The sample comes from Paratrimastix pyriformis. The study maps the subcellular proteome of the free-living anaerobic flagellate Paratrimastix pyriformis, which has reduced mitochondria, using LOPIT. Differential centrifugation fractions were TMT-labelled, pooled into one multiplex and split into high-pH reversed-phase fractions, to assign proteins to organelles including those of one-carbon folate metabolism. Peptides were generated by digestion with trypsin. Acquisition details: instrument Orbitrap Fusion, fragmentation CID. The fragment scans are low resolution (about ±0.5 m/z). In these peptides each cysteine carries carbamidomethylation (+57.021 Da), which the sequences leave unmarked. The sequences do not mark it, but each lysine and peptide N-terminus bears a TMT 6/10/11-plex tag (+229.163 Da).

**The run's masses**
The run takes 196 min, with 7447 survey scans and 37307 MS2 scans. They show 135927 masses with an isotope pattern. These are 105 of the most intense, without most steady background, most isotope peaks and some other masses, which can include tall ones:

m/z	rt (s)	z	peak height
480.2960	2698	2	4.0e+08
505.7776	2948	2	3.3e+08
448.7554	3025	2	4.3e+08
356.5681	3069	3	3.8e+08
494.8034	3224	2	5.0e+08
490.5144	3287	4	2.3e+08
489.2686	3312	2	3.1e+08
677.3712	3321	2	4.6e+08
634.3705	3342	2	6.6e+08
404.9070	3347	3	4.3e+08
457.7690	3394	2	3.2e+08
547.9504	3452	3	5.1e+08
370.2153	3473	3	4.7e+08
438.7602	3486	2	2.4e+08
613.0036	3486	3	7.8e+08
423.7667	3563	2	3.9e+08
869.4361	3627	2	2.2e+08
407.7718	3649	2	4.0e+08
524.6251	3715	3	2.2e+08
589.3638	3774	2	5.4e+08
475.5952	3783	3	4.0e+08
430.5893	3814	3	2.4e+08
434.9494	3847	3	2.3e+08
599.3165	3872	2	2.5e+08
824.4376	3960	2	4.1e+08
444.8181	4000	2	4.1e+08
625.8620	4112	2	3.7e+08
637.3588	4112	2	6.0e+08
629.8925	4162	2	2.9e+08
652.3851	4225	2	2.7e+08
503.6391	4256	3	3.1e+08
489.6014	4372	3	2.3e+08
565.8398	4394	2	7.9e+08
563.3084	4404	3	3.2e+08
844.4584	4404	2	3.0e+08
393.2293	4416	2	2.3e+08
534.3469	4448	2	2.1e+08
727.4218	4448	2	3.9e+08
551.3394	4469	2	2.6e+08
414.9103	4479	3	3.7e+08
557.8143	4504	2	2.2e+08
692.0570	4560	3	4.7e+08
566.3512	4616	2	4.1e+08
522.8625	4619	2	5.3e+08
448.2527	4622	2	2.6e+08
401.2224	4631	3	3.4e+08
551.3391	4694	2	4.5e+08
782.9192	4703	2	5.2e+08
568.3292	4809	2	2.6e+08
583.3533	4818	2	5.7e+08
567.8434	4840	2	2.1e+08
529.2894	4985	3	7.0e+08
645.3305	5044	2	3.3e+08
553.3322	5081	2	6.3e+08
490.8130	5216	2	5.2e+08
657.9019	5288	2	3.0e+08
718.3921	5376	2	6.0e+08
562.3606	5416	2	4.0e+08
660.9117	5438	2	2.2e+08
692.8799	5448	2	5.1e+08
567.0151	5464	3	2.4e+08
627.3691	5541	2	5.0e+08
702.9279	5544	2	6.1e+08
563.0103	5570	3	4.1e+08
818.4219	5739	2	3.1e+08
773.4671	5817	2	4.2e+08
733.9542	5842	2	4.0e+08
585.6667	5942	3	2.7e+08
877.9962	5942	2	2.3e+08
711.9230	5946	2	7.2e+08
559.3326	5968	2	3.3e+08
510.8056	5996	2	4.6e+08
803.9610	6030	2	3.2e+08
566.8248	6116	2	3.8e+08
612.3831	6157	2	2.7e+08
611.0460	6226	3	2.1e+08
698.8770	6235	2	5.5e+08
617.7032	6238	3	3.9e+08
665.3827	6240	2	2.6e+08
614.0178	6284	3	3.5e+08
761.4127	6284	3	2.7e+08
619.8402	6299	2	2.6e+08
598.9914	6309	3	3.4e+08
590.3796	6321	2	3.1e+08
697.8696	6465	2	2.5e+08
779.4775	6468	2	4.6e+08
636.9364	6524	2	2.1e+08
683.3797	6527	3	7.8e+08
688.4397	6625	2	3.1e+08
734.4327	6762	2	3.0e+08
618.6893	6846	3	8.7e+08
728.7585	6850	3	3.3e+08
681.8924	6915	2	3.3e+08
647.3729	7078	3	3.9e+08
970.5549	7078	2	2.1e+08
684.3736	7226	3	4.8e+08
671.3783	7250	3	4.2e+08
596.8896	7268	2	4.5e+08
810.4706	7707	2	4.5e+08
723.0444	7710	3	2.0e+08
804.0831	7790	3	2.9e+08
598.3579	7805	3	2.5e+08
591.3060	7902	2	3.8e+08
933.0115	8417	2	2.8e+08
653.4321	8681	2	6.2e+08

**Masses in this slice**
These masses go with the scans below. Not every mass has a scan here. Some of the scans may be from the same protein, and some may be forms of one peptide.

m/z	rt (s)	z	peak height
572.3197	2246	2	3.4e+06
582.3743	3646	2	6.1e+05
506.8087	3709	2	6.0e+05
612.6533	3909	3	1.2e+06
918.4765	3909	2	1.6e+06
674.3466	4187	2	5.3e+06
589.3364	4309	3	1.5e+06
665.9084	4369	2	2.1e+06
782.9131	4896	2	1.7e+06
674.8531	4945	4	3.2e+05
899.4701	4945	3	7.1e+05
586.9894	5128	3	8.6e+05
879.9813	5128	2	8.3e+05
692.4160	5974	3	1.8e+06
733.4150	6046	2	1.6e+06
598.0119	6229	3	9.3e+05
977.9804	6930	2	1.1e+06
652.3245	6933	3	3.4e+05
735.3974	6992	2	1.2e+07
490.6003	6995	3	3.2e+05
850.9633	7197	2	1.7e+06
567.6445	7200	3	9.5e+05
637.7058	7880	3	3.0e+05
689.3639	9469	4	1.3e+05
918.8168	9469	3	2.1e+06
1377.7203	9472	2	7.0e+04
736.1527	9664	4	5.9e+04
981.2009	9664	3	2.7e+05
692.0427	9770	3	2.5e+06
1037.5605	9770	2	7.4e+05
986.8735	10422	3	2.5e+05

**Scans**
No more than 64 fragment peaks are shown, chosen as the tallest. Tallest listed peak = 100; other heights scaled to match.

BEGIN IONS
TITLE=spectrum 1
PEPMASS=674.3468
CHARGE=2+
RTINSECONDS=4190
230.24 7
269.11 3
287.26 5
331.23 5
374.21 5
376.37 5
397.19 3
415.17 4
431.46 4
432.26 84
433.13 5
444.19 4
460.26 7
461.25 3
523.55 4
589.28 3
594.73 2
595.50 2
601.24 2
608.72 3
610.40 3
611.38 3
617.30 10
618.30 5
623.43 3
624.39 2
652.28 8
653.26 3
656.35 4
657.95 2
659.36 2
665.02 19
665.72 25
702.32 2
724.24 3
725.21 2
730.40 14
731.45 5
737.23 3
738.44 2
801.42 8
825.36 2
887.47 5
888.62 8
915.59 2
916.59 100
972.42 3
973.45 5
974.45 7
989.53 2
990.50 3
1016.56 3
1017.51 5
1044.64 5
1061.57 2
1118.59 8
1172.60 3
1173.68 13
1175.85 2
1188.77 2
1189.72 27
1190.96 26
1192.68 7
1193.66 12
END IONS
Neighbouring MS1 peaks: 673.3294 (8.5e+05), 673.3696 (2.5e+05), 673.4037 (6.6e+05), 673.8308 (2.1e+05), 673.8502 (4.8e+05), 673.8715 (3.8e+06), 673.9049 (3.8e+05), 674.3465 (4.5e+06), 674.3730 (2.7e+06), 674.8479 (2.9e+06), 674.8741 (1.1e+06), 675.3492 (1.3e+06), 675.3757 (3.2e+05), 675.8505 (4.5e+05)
Proposed peptides:
1. GSGWIADGAER 99%
Source protein: Calcium-binding EF-hand family protein (PAPYR_10148, A0ABQ8U8A5)
Fragment assignments: 287.26: b1, 374.21: b2, 415.17: y4-NH3, 432.26: y4, 433.13: y4 M+1, 589.28: a4, 601.24: y6-NH3, 617.30: b4, 665.02: precursor-H2O 2+, 730.40: b5, 801.42: b6, 916.59: b7, 973.45: b8, 974.45: y9, 1016.56: a9, 1061.57: y10, 1173.68: b10

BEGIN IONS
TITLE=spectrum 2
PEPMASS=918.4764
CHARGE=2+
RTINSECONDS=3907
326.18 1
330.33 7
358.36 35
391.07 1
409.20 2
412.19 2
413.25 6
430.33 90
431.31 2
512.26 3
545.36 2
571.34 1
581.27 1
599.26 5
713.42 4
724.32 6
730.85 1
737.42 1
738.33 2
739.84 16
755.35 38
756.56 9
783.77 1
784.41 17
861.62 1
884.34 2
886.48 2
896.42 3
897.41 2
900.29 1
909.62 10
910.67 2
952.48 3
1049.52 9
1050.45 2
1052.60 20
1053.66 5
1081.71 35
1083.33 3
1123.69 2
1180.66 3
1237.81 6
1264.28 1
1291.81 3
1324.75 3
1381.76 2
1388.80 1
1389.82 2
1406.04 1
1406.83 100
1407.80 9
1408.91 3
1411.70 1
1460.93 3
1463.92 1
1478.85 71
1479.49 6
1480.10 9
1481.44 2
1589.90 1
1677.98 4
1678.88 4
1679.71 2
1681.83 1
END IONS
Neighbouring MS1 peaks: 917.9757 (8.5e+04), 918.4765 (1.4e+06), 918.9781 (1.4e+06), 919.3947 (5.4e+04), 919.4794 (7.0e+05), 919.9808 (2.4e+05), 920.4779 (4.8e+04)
Proposed peptides:
1. QPGSGGAPAEPLDGPTR 99%
Source protein: F-box domain-containing protein (PAPYR_180, A0ABQ8UV29)
Fragment assignments: 330.33: a1, 358.36: b1, 413.25: y4-NH3, 430.33: y4, 431.31: y4 M+1, 512.26: b3, 545.36: y5, 599.26: b4, 713.42: b6, 738.33: y7-NH3, 739.84: y16 2+, 755.35: y7, 784.41: b7, 909.62: precursor-H2O 2+, 952.48: b9, 1052.60: y10, 1081.71: b10, 1123.69: y11, 1180.66: y12, 1237.81: y13, 1291.81: b12, 1324.75: y14, 1389.82: b13-NH3, 1406.83: b13, 1407.80: b13 M+1, 1460.93: y16-H2O, 1478.85: y16

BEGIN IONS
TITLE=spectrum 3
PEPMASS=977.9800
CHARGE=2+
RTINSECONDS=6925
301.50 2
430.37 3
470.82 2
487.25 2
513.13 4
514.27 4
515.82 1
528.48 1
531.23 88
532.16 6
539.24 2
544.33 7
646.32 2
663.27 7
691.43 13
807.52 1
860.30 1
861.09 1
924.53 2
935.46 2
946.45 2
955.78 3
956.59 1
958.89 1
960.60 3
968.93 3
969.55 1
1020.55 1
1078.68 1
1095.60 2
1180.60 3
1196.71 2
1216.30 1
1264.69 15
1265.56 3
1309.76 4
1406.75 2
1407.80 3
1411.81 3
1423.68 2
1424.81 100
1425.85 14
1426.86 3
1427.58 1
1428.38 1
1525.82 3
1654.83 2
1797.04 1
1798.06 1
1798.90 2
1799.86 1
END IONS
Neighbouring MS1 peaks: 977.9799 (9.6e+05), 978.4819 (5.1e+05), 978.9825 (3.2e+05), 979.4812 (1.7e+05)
Proposed peptides:
1. AENFPFCTIDPSTAR 99%
Source protein: Obg-like ATPase 1 (PAPYR_10130, A0ABQ8U9G6)
Fragment assignments: 430.37: b2, 531.23: y5, 532.16: y5 M+1, 544.33: b3, 691.43: b4, 968.93: precursor-H2O 2+, 1095.60: b7, 1264.69: y11, 1265.56: y11 M+1, 1309.76: b9, 1406.75: b10-H2O, 1407.80: b10-NH3, 1411.81: y12, 1424.81: b10, 1425.85: b10 M+1, 1525.82: y13

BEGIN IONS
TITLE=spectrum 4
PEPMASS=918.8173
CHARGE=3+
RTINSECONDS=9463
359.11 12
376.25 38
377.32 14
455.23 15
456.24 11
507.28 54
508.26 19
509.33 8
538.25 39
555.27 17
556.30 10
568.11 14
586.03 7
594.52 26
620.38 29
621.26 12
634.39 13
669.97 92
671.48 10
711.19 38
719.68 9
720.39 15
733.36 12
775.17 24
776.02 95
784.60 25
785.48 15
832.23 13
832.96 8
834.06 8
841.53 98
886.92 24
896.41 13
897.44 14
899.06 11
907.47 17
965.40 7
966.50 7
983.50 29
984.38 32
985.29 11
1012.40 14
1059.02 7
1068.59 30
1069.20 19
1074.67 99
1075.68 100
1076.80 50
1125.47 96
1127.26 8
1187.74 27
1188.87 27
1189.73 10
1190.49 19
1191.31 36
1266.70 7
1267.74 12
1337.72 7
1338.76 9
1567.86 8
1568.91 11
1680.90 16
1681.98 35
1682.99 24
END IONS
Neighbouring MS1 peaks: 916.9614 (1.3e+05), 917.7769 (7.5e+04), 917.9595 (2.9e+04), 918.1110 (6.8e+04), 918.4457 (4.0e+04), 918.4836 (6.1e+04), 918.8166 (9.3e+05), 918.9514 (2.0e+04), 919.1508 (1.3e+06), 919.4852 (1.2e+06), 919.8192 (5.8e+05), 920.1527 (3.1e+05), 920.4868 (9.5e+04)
Proposed peptides:
1. EPVDPESPWATELPDELLMK 99%
Source protein: F-box domain-containing protein (PAPYR_180, A0ABQ8UV29)
Fragment assignments: 359.11: b1, 376.25: y1, 507.28: y2, 508.26: y2 M+1, 538.25: y7 2+ or b3-NH3, 555.27: b3, 594.52: y8 2+, 620.38: y3, 621.26: y3 M+1, 719.68: b11 2+, 733.36: y4, 784.60: b12 2+, 886.92: y13 2+, 896.41: b6, 965.40: b7-H2O, 983.50: b7, 1059.02: b17-H2O 2+, 1074.67: y7, 1187.74: y8, 1266.70: b9, 1337.72: b10, 1567.86: b12, 1680.90: b13

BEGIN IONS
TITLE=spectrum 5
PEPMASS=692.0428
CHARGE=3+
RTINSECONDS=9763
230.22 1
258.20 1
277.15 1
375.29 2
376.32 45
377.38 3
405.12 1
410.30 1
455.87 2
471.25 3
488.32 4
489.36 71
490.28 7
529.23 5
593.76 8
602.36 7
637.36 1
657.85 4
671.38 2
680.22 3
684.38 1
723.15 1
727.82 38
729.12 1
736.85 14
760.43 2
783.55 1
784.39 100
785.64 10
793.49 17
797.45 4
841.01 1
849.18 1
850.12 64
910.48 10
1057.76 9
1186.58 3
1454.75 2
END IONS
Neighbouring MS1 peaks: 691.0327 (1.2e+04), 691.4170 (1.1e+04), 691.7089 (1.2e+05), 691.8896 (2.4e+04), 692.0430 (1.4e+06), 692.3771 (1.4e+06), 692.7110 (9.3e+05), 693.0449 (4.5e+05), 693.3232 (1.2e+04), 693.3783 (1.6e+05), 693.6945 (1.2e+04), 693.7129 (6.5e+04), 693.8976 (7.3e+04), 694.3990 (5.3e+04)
Proposed peptides:
1. MFECLFEQASLLK 99%
Source protein: DNA sliding clamp PCNA (PAPYR_299, A0ABQ8UY56)
Fragment assignments: 376.32: y1, 377.38: y1 M+1, 489.36: y2, 529.23: b6 2+, 593.76: b7 2+, 602.36: y3, 637.36: b3, 657.85: b8 2+, 727.82: b10-H2O 2+, 736.85: b10 2+, 760.43: y5, 784.39: y11 2+ or b11-H2O 2+, 793.49: b11 2+, 797.45: b4, 850.12: b12 2+, 910.48: b5, 1186.58: b7, 1454.75: b10-H2O

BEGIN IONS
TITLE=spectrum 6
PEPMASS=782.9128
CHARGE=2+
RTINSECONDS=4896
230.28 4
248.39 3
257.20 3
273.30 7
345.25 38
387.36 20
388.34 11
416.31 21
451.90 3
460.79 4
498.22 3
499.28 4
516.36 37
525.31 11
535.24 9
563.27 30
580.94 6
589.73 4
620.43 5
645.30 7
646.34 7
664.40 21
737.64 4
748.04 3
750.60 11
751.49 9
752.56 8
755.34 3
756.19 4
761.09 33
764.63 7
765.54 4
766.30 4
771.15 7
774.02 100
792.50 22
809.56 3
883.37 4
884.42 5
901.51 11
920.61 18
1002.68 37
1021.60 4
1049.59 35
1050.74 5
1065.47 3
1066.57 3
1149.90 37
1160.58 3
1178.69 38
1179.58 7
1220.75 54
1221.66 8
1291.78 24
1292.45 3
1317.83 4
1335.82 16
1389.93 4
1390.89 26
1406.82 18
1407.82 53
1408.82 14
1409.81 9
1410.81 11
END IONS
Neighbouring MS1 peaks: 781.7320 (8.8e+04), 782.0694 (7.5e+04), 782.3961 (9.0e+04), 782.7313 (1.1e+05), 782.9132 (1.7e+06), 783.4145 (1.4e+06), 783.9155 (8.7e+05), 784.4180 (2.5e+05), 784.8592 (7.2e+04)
Proposed peptides:
1. DAFTQQEEIVR 99%
Source protein: Trichohyalin-plectin-homology domain-containing protein (PAPYR_1412, A0ABQ8USV3)
Fragment assignments: 257.20: y2-NH3, 345.25: b1, 387.36: y3, 416.31: b2, 499.28: y4-NH3, 516.36: y4, 535.24: a3, 563.27: b3, 645.30: y5, 664.40: b4, 774.02: precursor-H2O 2+, 792.50: b5, 901.51: y7, 920.61: b6, 1002.68: y8, 1021.60: a7, 1049.59: b7, 1050.74: b7 M+1, 1149.90: y9, 1160.58: b8-H2O, 1178.69: b8, 1179.58: b8 M+1, 1220.75: y10, 1221.66: y10 M+1, 1291.78: b9, 1390.89: b10

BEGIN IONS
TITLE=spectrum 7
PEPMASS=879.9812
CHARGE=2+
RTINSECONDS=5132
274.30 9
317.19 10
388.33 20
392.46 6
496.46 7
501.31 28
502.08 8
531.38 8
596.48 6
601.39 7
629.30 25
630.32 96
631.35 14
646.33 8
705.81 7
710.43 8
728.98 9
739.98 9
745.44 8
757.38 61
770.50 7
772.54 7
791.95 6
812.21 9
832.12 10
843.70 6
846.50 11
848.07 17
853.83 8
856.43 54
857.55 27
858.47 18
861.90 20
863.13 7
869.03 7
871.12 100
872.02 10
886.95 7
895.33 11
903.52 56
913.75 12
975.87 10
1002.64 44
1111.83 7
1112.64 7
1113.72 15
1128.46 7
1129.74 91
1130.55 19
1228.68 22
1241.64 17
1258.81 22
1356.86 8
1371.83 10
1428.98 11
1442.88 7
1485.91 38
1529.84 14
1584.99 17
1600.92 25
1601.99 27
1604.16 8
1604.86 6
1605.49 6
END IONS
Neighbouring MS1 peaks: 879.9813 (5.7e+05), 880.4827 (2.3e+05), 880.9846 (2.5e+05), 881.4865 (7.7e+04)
Proposed peptides:
1. SALQQVGTDVQEVR 99%
Source protein: Uncharacterized protein (PAPYR_2180, A0ABQ8UU20)
Fragment assignments: 274.30: y2, 317.19: b1, 388.33: b2, 501.31: b3, 531.38: y4, 601.39: a4, 629.30: b4, 630.32: y5, 631.35: y5 M+1, 745.44: y6, 757.38: b5, 846.50: y7, 856.43: b6, 857.55: b6 M+1, 871.12: precursor-H2O 2+, 903.52: y8, 913.75: b7, 1002.64: y9, 1113.72: y10-NH3, 1129.74: b9, 1228.68: b10, 1241.64: y11-NH3, 1258.81: y11, 1356.86: b11, 1371.83: y12, 1442.88: y13, 1485.91: b12, 1584.99: b13

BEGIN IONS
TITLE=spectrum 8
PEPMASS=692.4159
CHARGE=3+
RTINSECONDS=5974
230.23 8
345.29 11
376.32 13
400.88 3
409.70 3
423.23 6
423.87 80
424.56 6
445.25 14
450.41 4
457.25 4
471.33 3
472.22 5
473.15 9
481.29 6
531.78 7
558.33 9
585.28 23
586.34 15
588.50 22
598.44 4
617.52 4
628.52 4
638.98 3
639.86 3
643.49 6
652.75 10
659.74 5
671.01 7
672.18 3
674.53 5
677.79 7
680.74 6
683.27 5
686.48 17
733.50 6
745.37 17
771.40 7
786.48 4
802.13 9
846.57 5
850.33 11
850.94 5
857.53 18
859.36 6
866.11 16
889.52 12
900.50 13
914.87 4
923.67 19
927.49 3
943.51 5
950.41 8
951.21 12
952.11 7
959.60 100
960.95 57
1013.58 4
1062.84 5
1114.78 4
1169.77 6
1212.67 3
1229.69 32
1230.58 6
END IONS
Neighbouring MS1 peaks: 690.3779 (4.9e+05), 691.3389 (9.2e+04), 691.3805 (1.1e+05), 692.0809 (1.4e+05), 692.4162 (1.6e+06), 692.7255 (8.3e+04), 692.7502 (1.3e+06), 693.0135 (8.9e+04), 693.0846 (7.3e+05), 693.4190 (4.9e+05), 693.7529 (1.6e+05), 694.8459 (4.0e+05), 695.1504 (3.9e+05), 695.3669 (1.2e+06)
Proposed peptides:
1. DQLGQELTDLKK 99%
Source protein: Flagellar-associated protein (PAPYR_5659, A0ABQ8ULV6)
Fragment assignments: 345.29: b1, 376.32: y1, 423.87: y3 2+, 445.25: a2, 473.15: b2, 588.50: y6 2+, 643.49: b4, 652.75: y7 2+, 686.48: precursor-H2O 3+, 733.50: y2, 745.37: y9 2+, 771.40: b5, 802.13: y10 2+, 846.57: y3, 850.33: b11 2+, 866.11: y11 2+, 900.50: b6, 1013.58: b7, 1062.84: y5, 1114.78: b8, 1212.67: b9-NH3, 1229.69: b9, 1230.58: b9 M+1

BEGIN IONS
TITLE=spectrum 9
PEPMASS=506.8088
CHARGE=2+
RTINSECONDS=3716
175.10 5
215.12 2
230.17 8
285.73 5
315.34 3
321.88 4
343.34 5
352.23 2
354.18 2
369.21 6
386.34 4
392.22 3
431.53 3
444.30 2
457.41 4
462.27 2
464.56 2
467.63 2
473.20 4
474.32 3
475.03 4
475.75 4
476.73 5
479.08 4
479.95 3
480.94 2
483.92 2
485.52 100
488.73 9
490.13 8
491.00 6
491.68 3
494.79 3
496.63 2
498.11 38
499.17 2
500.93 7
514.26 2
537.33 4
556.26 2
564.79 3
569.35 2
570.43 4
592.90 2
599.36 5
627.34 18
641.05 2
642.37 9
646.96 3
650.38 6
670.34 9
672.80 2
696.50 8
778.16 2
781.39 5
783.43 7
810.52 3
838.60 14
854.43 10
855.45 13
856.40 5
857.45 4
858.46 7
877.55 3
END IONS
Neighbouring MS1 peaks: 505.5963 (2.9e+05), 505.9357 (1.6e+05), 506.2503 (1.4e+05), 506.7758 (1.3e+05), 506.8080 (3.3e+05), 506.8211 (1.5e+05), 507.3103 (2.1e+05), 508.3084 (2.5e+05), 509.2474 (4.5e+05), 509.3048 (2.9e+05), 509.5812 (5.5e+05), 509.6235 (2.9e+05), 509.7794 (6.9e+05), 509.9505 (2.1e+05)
Proposed peptides:
1. LNGIPNR 60%
Source protein: F-box domain-containing protein (PAPYR_180, A0ABQ8UV29), if the peptide is right
Fragment assignments: 175.10: y1, 343.34: b1, 369.21: y3-NH3, 386.34: y3, 457.41: b2, 498.11: precursor-H2O 2+, 514.26: b3, 556.26: y5, 599.36: a4, 627.34: b4, 670.34: y6, 810.52: a6, 838.60: b6

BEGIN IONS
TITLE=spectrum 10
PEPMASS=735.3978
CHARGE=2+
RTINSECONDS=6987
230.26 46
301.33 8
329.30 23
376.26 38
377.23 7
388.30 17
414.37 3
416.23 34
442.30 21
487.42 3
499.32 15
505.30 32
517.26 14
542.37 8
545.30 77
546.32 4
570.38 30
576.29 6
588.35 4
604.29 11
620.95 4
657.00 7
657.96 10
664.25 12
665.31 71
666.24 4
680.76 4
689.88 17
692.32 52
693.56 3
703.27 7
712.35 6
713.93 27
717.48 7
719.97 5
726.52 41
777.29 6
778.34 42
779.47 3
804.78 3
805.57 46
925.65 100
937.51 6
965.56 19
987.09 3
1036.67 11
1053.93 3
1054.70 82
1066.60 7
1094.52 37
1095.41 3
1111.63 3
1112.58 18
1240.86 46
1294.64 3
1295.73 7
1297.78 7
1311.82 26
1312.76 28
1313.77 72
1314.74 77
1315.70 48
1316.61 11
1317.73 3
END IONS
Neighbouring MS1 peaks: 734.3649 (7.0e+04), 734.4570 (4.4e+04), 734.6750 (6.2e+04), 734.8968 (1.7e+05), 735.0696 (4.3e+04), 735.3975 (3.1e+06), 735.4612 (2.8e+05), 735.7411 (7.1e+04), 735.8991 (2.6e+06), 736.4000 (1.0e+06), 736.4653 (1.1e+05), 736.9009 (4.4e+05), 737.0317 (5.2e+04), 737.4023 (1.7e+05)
Proposed peptides:
1. WEFLCEK 99%
Source protein: Obg-like ATPase 1 (PAPYR_10130, A0ABQ8U9G6)
Fragment assignments: 376.26: y1, 377.23: y1 M+1, 388.30: a1, 416.23: b1, 487.42: y2-H2O, 505.30: y2, 517.26: a2, 545.30: b2, 546.32: b2 M+1, 664.25: a3, 665.31: y3, 666.24: y3 M+1, 692.32: b3, 726.52: precursor-H2O 2+, 778.34: y4, 779.47: y4 M+1, 805.57: b4, 925.65: y5, 937.51: a5, 965.56: b5, 1054.70: y6, 1066.60: a6, 1094.52: b6, 1095.41: b6 M+1

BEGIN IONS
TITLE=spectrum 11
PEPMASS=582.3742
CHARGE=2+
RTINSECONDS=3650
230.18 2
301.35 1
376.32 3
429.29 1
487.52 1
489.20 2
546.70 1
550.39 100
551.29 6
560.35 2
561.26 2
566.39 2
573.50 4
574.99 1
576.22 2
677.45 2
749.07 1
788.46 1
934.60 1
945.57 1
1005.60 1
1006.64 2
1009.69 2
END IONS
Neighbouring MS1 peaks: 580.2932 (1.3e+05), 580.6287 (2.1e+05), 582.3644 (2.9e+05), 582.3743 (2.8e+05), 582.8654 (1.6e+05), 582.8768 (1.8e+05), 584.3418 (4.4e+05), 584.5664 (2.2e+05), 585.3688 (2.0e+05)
Proposed peptides:
1. TGVTVTK 40%
2. SVATSLK 40%
3. GLSVTTK 10%
Source protein: Calcium-binding EF-hand family protein (PAPYR_10148, A0ABQ8U8A5), if the peptide is right
Fragment assignments, taking the likeliest candidate: 376.32: y1, 573.50: precursor-H2O 2+, 576.22: y3, 788.46: b6

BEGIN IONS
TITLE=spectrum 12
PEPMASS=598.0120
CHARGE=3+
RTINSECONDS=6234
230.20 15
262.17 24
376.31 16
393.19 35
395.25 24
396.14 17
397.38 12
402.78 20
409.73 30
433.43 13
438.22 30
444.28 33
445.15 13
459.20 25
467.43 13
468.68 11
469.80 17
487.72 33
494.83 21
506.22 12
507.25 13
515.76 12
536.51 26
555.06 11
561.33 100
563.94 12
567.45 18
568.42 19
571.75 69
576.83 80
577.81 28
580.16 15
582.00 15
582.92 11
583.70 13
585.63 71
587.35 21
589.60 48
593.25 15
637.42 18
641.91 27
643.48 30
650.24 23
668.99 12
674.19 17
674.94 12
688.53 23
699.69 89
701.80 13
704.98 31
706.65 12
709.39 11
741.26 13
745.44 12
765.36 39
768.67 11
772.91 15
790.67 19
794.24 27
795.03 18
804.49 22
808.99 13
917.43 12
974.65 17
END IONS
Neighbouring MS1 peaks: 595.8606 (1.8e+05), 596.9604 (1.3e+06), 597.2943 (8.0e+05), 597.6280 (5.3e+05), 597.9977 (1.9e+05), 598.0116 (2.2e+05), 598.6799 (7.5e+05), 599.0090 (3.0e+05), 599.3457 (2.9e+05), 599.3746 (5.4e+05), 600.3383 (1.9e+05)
Proposed peptides:
1. YAQIVLGPAGCGK 90%
Source protein: GPN-loop GTPase 3 (PAPYR_4939, A0ABQ8UP86)
Fragment assignments: 376.31: y1, 393.19: b1, 409.73: y6 2+, 433.43: y2, 438.22: y7 2+, 459.20: b6 2+, 487.72: b7 2+, 494.83: y8 2+, 536.51: b8 2+, 571.75: b9 2+, 593.25: y3, 650.24: y4, 804.49: b5, 917.43: b6, 974.65: b7

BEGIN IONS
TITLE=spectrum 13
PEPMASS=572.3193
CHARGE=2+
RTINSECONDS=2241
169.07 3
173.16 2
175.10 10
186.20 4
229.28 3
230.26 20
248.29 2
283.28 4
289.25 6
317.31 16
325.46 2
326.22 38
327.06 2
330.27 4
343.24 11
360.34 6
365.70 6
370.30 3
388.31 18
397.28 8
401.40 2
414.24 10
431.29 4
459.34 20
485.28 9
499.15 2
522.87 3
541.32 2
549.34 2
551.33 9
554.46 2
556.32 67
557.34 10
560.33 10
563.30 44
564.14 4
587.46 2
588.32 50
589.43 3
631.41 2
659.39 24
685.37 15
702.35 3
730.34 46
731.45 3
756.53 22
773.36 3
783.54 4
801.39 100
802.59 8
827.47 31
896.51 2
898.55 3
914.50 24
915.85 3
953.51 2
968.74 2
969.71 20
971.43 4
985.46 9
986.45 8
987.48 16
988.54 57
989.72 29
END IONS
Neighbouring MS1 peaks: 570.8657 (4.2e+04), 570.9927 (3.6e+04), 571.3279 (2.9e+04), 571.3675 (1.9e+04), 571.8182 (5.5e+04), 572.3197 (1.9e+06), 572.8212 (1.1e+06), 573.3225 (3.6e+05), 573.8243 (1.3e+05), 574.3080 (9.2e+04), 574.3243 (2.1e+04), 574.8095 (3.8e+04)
Proposed peptides:
1. SAAEAAAPAR 99%
Source protein: Uncharacterized protein (PAPYR_13268, A0ABQ8U415)
Fragment assignments: 175.10: y1, 289.25: a1, 317.31: b1, 326.22: y3-NH3, 343.24: y3, 360.34: a2, 370.30: b2-H2O, 388.31: b2, 397.28: y4-NH3, 414.24: y4, 431.29: a3, 459.34: b3, 485.28: y5, 556.32: y6, 557.34: y6 M+1, 560.33: a4, 563.30: precursor-H2O 2+, 588.32: b4, 589.43: b4 M+1, 659.39: b5, 685.37: y7, 730.34: b6, 731.45: b6 M+1, 756.53: y8, 783.54: b7-H2O, 801.39: b7, 802.59: b7 M+1, 827.47: y9, 898.55: b8

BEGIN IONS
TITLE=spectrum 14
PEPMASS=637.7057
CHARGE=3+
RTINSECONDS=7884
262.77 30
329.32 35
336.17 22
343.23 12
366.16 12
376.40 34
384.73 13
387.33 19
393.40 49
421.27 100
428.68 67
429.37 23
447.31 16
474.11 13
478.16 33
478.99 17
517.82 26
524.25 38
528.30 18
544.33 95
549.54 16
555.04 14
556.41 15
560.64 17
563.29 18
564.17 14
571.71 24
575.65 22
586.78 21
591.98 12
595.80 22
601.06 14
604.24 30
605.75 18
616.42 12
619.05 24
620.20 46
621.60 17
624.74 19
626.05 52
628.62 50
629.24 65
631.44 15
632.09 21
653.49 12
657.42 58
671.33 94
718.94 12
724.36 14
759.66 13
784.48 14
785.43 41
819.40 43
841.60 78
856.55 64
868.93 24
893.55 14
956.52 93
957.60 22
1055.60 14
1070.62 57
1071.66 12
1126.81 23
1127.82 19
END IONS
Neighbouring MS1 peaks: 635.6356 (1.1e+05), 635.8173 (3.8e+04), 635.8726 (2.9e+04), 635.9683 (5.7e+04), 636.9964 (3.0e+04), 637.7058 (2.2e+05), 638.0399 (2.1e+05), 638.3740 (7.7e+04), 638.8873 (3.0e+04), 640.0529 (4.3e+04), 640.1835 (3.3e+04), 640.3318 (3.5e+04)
Proposed peptides:
1. LSNIQAVDGIFHLVR 99%
Source protein: Obg-like ATPase 1 (PAPYR_10130, A0ABQ8U9G6)
Fragment assignments: 262.77: y4 2+, 336.17: y5 2+, 343.23: b1, 376.40: y10 3+, 387.33: y3, 421.27: y7 2+, 478.16: b7 2+, 524.25: y4, 528.30: y9 2+, 544.33: b3, 657.42: b4, 671.33: y5, 784.48: y6, 785.43: b5, 819.40: b13 2+, 841.60: y7, 856.55: b6, 868.93: b14 2+, 956.52: y8, 957.60: y8 M+1, 1055.60: y9, 1070.62: b8, 1071.66: b8 M+1

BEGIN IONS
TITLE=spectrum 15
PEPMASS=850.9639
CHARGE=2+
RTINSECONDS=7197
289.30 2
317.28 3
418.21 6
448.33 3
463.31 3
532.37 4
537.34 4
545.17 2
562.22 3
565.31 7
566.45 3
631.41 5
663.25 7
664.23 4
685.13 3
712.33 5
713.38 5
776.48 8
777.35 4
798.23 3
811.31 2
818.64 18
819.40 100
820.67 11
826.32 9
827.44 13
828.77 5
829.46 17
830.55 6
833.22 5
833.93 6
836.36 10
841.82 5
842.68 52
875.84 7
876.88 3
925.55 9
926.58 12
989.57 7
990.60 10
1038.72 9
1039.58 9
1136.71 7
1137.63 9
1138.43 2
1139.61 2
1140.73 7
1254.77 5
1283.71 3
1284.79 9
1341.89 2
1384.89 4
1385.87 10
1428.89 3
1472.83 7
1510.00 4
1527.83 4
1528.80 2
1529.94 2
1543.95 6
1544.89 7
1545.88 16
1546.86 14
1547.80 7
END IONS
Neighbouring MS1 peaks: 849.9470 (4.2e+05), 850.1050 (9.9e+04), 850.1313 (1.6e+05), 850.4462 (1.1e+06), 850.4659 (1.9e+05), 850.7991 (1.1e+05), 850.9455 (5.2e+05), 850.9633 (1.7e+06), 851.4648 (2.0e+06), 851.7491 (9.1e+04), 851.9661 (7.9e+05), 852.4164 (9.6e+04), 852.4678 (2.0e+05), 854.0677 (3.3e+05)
Proposed peptides:
1. STFFNVLTNSSVR 99%
Source protein: Obg-like ATPase 1 (PAPYR_10130, A0ABQ8U9G6)
Fragment assignments: 289.30: a1, 317.28: b1, 418.21: b2, 448.33: y4, 537.34: a3, 562.22: y5, 565.31: b3, 566.45: b3 M+1, 663.25: y6, 712.33: b4, 776.48: y7, 777.35: y7 M+1, 826.32: b5, 925.55: b6, 989.57: y9, 1038.72: b7, 1136.71: y10, 1139.61: b8, 1283.71: y11, 1384.89: y12

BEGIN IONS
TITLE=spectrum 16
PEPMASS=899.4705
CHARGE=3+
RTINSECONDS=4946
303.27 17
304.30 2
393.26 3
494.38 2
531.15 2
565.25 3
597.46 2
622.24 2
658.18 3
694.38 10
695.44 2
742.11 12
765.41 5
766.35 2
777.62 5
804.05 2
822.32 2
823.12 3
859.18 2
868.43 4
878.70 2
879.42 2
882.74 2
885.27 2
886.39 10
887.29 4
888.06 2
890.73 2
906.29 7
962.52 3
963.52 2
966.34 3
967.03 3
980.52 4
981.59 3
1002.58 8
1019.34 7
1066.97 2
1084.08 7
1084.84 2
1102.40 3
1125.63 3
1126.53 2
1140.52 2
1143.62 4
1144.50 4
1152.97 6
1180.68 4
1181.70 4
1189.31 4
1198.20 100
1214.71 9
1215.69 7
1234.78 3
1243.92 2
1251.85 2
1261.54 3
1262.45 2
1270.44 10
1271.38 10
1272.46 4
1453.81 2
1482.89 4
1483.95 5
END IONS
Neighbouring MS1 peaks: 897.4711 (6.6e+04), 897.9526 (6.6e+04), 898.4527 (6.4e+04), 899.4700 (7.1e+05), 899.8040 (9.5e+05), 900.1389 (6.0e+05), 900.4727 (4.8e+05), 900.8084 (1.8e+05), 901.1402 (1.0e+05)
Proposed peptides:
1. YTAEAGGTYAPAAKPEELDQR 99%
Source protein: Flagellar-associated protein (PAPYR_5659, A0ABQ8ULV6)
Fragment assignments: 303.27: y2, 393.26: b1, 494.38: b2, 565.25: b3, 694.38: b4, 695.44: b4 M+1, 742.11: y11 2+, 765.41: b5, 766.35: b5 M+1, 777.62: y12 2+, 859.18: y13 2+, 868.43: y7-H2O, 886.39: y7, 887.29: y7 M+1, 962.52: b8-H2O, 963.52: b8-H2O M+1, 980.52: b8, 981.59: b8 M+1, 1125.63: b9-H2O, 1126.53: b9-H2O M+1, 1143.62: b9, 1214.71: b10, 1215.69: b10 M+1, 1453.81: b13, 1482.89: y11

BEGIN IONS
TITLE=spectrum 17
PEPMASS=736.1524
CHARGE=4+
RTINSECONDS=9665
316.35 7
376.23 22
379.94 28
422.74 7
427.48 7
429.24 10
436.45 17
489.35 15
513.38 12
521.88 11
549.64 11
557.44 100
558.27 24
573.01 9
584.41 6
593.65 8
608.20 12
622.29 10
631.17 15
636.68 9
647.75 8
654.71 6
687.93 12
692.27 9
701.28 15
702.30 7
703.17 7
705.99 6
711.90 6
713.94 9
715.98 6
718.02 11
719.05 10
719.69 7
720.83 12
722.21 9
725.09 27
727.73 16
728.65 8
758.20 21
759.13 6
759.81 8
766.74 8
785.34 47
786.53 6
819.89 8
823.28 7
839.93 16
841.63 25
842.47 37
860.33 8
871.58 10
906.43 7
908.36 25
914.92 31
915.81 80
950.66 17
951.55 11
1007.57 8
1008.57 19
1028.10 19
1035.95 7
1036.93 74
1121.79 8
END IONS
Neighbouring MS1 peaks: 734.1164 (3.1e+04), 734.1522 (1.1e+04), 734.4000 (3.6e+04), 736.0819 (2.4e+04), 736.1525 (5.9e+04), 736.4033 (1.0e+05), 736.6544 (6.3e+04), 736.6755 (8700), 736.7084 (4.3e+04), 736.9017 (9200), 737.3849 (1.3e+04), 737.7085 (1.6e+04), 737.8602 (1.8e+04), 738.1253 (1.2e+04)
Proposed peptides:
1. GAASGQGLGNAFLSNIQAVDGIFHLVR 90%
Source protein: Obg-like ATPase 1 (PAPYR_10130, A0ABQ8U9G6)
Fragment assignments: 429.24: b3, 557.44: b11 2+, 701.28: b6, 702.30: b6 M+1, 758.20: b7, 759.13: b7 M+1, 785.34: y14 2+, 841.63: y15 2+ or y7, 871.58: b8, 908.36: b17 2+, 914.92: y16 2+, 950.66: y17 2+, 1007.57: y18 2+, 1035.95: y19 2+

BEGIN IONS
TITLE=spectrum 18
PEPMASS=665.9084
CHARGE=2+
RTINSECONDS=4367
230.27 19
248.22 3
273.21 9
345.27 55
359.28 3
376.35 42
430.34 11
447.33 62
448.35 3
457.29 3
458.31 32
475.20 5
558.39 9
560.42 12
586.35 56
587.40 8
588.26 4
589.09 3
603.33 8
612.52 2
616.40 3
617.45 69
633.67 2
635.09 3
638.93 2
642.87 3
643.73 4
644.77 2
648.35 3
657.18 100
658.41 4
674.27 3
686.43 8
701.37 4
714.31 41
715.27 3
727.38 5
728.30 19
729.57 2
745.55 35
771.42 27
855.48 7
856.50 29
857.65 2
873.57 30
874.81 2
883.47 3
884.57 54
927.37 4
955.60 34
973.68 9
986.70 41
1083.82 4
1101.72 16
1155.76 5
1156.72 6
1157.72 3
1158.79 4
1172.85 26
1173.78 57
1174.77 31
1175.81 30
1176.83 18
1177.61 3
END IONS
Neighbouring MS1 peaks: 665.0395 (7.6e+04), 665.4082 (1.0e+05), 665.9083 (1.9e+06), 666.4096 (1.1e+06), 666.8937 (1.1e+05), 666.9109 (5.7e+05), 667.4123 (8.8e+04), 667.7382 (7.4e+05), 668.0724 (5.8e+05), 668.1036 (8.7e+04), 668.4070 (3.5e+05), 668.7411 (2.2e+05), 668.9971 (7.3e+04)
Proposed peptides:
1. DLQQGIAK 99%
Source protein: Flagellar-associated protein (PAPYR_5659, A0ABQ8ULV6)
Fragment assignments: 345.27: b1, 359.28: y1-NH3, 376.35: y1, 430.34: a2 or y2-NH3, 447.33: y2, 448.35: y2 M+1, 458.31: b2, 558.39: a3, 560.42: y3, 586.35: b3, 587.40: b3 M+1, 617.45: y4, 657.18: precursor-H2O 2+, 686.43: a4, 714.31: b4, 715.27: b4 M+1, 745.55: y5, 771.42: b5, 856.50: y6-NH3 or a6, 873.57: y6, 884.57: b6, 955.60: b7, 986.70: y7

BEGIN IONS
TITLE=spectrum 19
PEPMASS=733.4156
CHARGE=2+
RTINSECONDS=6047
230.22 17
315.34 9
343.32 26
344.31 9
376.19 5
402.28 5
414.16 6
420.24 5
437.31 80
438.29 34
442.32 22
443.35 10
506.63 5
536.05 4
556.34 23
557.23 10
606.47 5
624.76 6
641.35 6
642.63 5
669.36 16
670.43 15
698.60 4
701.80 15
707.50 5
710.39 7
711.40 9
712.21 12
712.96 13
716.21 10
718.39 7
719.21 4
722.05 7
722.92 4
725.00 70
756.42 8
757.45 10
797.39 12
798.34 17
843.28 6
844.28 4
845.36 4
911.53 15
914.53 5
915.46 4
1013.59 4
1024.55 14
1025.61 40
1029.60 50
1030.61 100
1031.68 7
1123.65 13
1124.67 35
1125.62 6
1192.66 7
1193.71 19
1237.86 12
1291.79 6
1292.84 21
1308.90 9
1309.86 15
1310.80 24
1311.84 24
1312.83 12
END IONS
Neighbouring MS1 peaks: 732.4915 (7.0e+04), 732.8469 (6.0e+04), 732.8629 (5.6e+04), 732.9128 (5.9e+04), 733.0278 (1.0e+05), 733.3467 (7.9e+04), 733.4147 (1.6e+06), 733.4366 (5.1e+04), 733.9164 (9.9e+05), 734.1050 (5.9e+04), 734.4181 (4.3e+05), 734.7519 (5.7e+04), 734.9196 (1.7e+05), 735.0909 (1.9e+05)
Proposed peptides:
1. LVNLSSADYVR 99%
Source protein: Obg-like ATPase 1 (PAPYR_10130, A0ABQ8U9G6)
Fragment assignments: 315.34: a1, 343.32: b1, 420.24: y3-NH3, 437.31: y3, 442.32: b2, 556.34: b3, 557.23: b3 M+1, 669.36: b4, 710.39: y6, 756.42: b5, 797.39: y7, 914.53: b7, 1024.55: y9, 1029.60: b8, 1123.65: y10, 1192.66: b9, 1291.79: b10

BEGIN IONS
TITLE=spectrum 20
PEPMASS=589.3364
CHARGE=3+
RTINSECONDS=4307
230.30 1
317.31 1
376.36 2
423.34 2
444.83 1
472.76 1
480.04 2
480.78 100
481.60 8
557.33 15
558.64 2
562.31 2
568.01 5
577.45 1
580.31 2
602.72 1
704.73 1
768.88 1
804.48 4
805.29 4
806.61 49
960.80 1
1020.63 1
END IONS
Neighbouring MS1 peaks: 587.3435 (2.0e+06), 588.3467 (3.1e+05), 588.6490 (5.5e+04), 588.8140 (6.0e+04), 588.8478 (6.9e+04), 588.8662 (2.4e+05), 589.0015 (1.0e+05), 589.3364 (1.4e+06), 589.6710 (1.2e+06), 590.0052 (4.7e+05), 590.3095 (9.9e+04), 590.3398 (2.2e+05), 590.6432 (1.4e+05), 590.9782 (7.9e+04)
Proposed peptides:
1. EKEDPFGEK 98%
Source protein: Corepressor interacting with rbpj 1 (PAPYR_8597, A0ABQ8UCQ9)
Fragment assignments: 376.36: y1, 480.78: b4 2+, 562.31: y3, 806.61: y5

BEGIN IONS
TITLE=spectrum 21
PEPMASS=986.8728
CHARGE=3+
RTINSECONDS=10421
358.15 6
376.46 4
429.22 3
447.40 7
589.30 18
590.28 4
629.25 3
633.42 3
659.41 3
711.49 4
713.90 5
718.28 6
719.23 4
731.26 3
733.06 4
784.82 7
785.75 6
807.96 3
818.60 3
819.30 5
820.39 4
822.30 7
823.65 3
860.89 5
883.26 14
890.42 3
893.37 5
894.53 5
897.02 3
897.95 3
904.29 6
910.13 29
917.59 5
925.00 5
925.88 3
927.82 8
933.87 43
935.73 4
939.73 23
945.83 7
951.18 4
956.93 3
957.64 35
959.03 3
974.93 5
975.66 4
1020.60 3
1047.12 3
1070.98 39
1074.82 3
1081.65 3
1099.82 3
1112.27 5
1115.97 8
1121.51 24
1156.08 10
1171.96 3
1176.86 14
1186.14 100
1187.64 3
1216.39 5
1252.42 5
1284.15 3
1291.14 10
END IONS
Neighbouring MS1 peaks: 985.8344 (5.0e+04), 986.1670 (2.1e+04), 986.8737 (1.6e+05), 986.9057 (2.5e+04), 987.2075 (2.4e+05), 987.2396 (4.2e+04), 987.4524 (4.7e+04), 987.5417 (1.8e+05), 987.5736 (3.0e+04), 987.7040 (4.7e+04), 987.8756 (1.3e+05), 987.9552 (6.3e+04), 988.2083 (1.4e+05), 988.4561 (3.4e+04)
Proposed peptides: none found

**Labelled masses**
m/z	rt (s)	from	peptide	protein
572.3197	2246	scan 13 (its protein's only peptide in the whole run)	SAAEAAAPAR	Uncharacterized protein (A0ABQ8U415) (rests on one peptide)
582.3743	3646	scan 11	TGVTVTK (only a guess)	Calcium-binding EF-hand family protein (A0ABQ8U8A5), if the peptide is right
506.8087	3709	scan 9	LNGIPNR (uncertain)	F-box domain-containing protein (A0ABQ8UV29), if the peptide is right
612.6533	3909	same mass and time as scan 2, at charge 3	QPGSGGAPAEPLDGPTR	F-box domain-containing protein (A0ABQ8UV29)
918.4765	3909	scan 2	QPGSGGAPAEPLDGPTR	F-box domain-containing protein (A0ABQ8UV29)
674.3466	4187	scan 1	GSGWIADGAER	Calcium-binding EF-hand family protein (A0ABQ8U8A5)
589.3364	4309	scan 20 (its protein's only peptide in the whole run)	EKEDPFGEK	Corepressor interacting with rbpj 1 (A0ABQ8UCQ9) (rests on one peptide)
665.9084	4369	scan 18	DLQQGIAK	Flagellar-associated protein (A0ABQ8ULV6)
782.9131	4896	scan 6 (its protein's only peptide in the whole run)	DAFTQQEEIVR	Trichohyalin-plectin-homology domain-containing protein (A0ABQ8USV3) (rests on one peptide)
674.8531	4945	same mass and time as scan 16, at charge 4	YTAEAGGTYAPAAKPEELDQR	Flagellar-associated protein (A0ABQ8ULV6)
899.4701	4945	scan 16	YTAEAGGTYAPAAKPEELDQR	Flagellar-associated protein (A0ABQ8ULV6)
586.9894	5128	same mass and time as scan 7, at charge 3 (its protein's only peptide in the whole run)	SALQQVGTDVQEVR	Uncharacterized protein (A0ABQ8UU20) (rests on one peptide)
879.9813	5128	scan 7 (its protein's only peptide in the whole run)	SALQQVGTDVQEVR	Uncharacterized protein (A0ABQ8UU20) (rests on one peptide)
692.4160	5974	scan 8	DQLGQELTDLKK	Flagellar-associated protein (A0ABQ8ULV6)
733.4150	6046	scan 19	LVNLSSADYVR	Obg-like ATPase 1 (A0ABQ8U9G6)
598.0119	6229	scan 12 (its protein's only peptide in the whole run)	YAQIVLGPAGCGK	GPN-loop GTPase 3 (A0ABQ8UP86) (rests on one peptide)
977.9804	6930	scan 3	AENFPFCTIDPSTAR	Obg-like ATPase 1 (A0ABQ8U9G6)
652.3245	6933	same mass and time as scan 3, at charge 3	AENFPFCTIDPSTAR	Obg-like ATPase 1 (A0ABQ8U9G6)
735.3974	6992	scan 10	WEFLCEK	Obg-like ATPase 1 (A0ABQ8U9G6)
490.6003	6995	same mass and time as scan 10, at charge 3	WEFLCEK	Obg-like ATPase 1 (A0ABQ8U9G6)
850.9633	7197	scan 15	STFFNVLTNSSVR	Obg-like ATPase 1 (A0ABQ8U9G6)
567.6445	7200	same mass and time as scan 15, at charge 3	STFFNVLTNSSVR	Obg-like ATPase 1 (A0ABQ8U9G6)
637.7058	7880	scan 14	LSNIQAVDGIFHLVR	Obg-like ATPase 1 (A0ABQ8U9G6)
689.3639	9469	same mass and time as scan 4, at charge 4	EPVDPESPWATELPDELLMK	F-box domain-containing protein (A0ABQ8UV29)
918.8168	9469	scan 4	EPVDPESPWATELPDELLMK	F-box domain-containing protein (A0ABQ8UV29)
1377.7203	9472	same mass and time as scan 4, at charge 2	EPVDPESPWATELPDELLMK	F-box domain-containing protein (A0ABQ8UV29)
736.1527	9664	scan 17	GAASGQGLGNAFLSNIQAVDGIFHLVR	Obg-like ATPase 1 (A0ABQ8U9G6)
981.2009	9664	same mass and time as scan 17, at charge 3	GAASGQGLGNAFLSNIQAVDGIFHLVR	Obg-like ATPase 1 (A0ABQ8U9G6)
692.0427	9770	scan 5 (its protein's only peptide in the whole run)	MFECLFEQASLLK	DNA sliding clamp PCNA (A0ABQ8UY56) (rests on one peptide)
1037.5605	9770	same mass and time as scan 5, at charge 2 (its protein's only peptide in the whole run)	MFECLFEQASLLK	DNA sliding clamp PCNA (A0ABQ8UY56) (rests on one peptide)
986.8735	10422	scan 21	unknown	-

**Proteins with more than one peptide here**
- Scans 2 and 4: 2 peptides of F-box domain-containing protein (PAPYR_180, A0ABQ8UV29). These scans cover residues 929-945 and 1250-1269 of its 2079 residues. Scan 9 may belong here too.
- Scans 3, 10, 14, 15, 17 and 19: 6 peptides of Obg-like ATPase 1 (PAPYR_10130, A0ABQ8U9G6). These scans cover residues 54-81, 89-95, 117-143 and 244-254 of its 413 residues.
- Scans 8, 16 and 18: 3 peptides of Flagellar-associated protein (PAPYR_5659, A0ABQ8ULV6). These scans cover residues 391-402, 656-663 and 943-963 of its 1027 residues.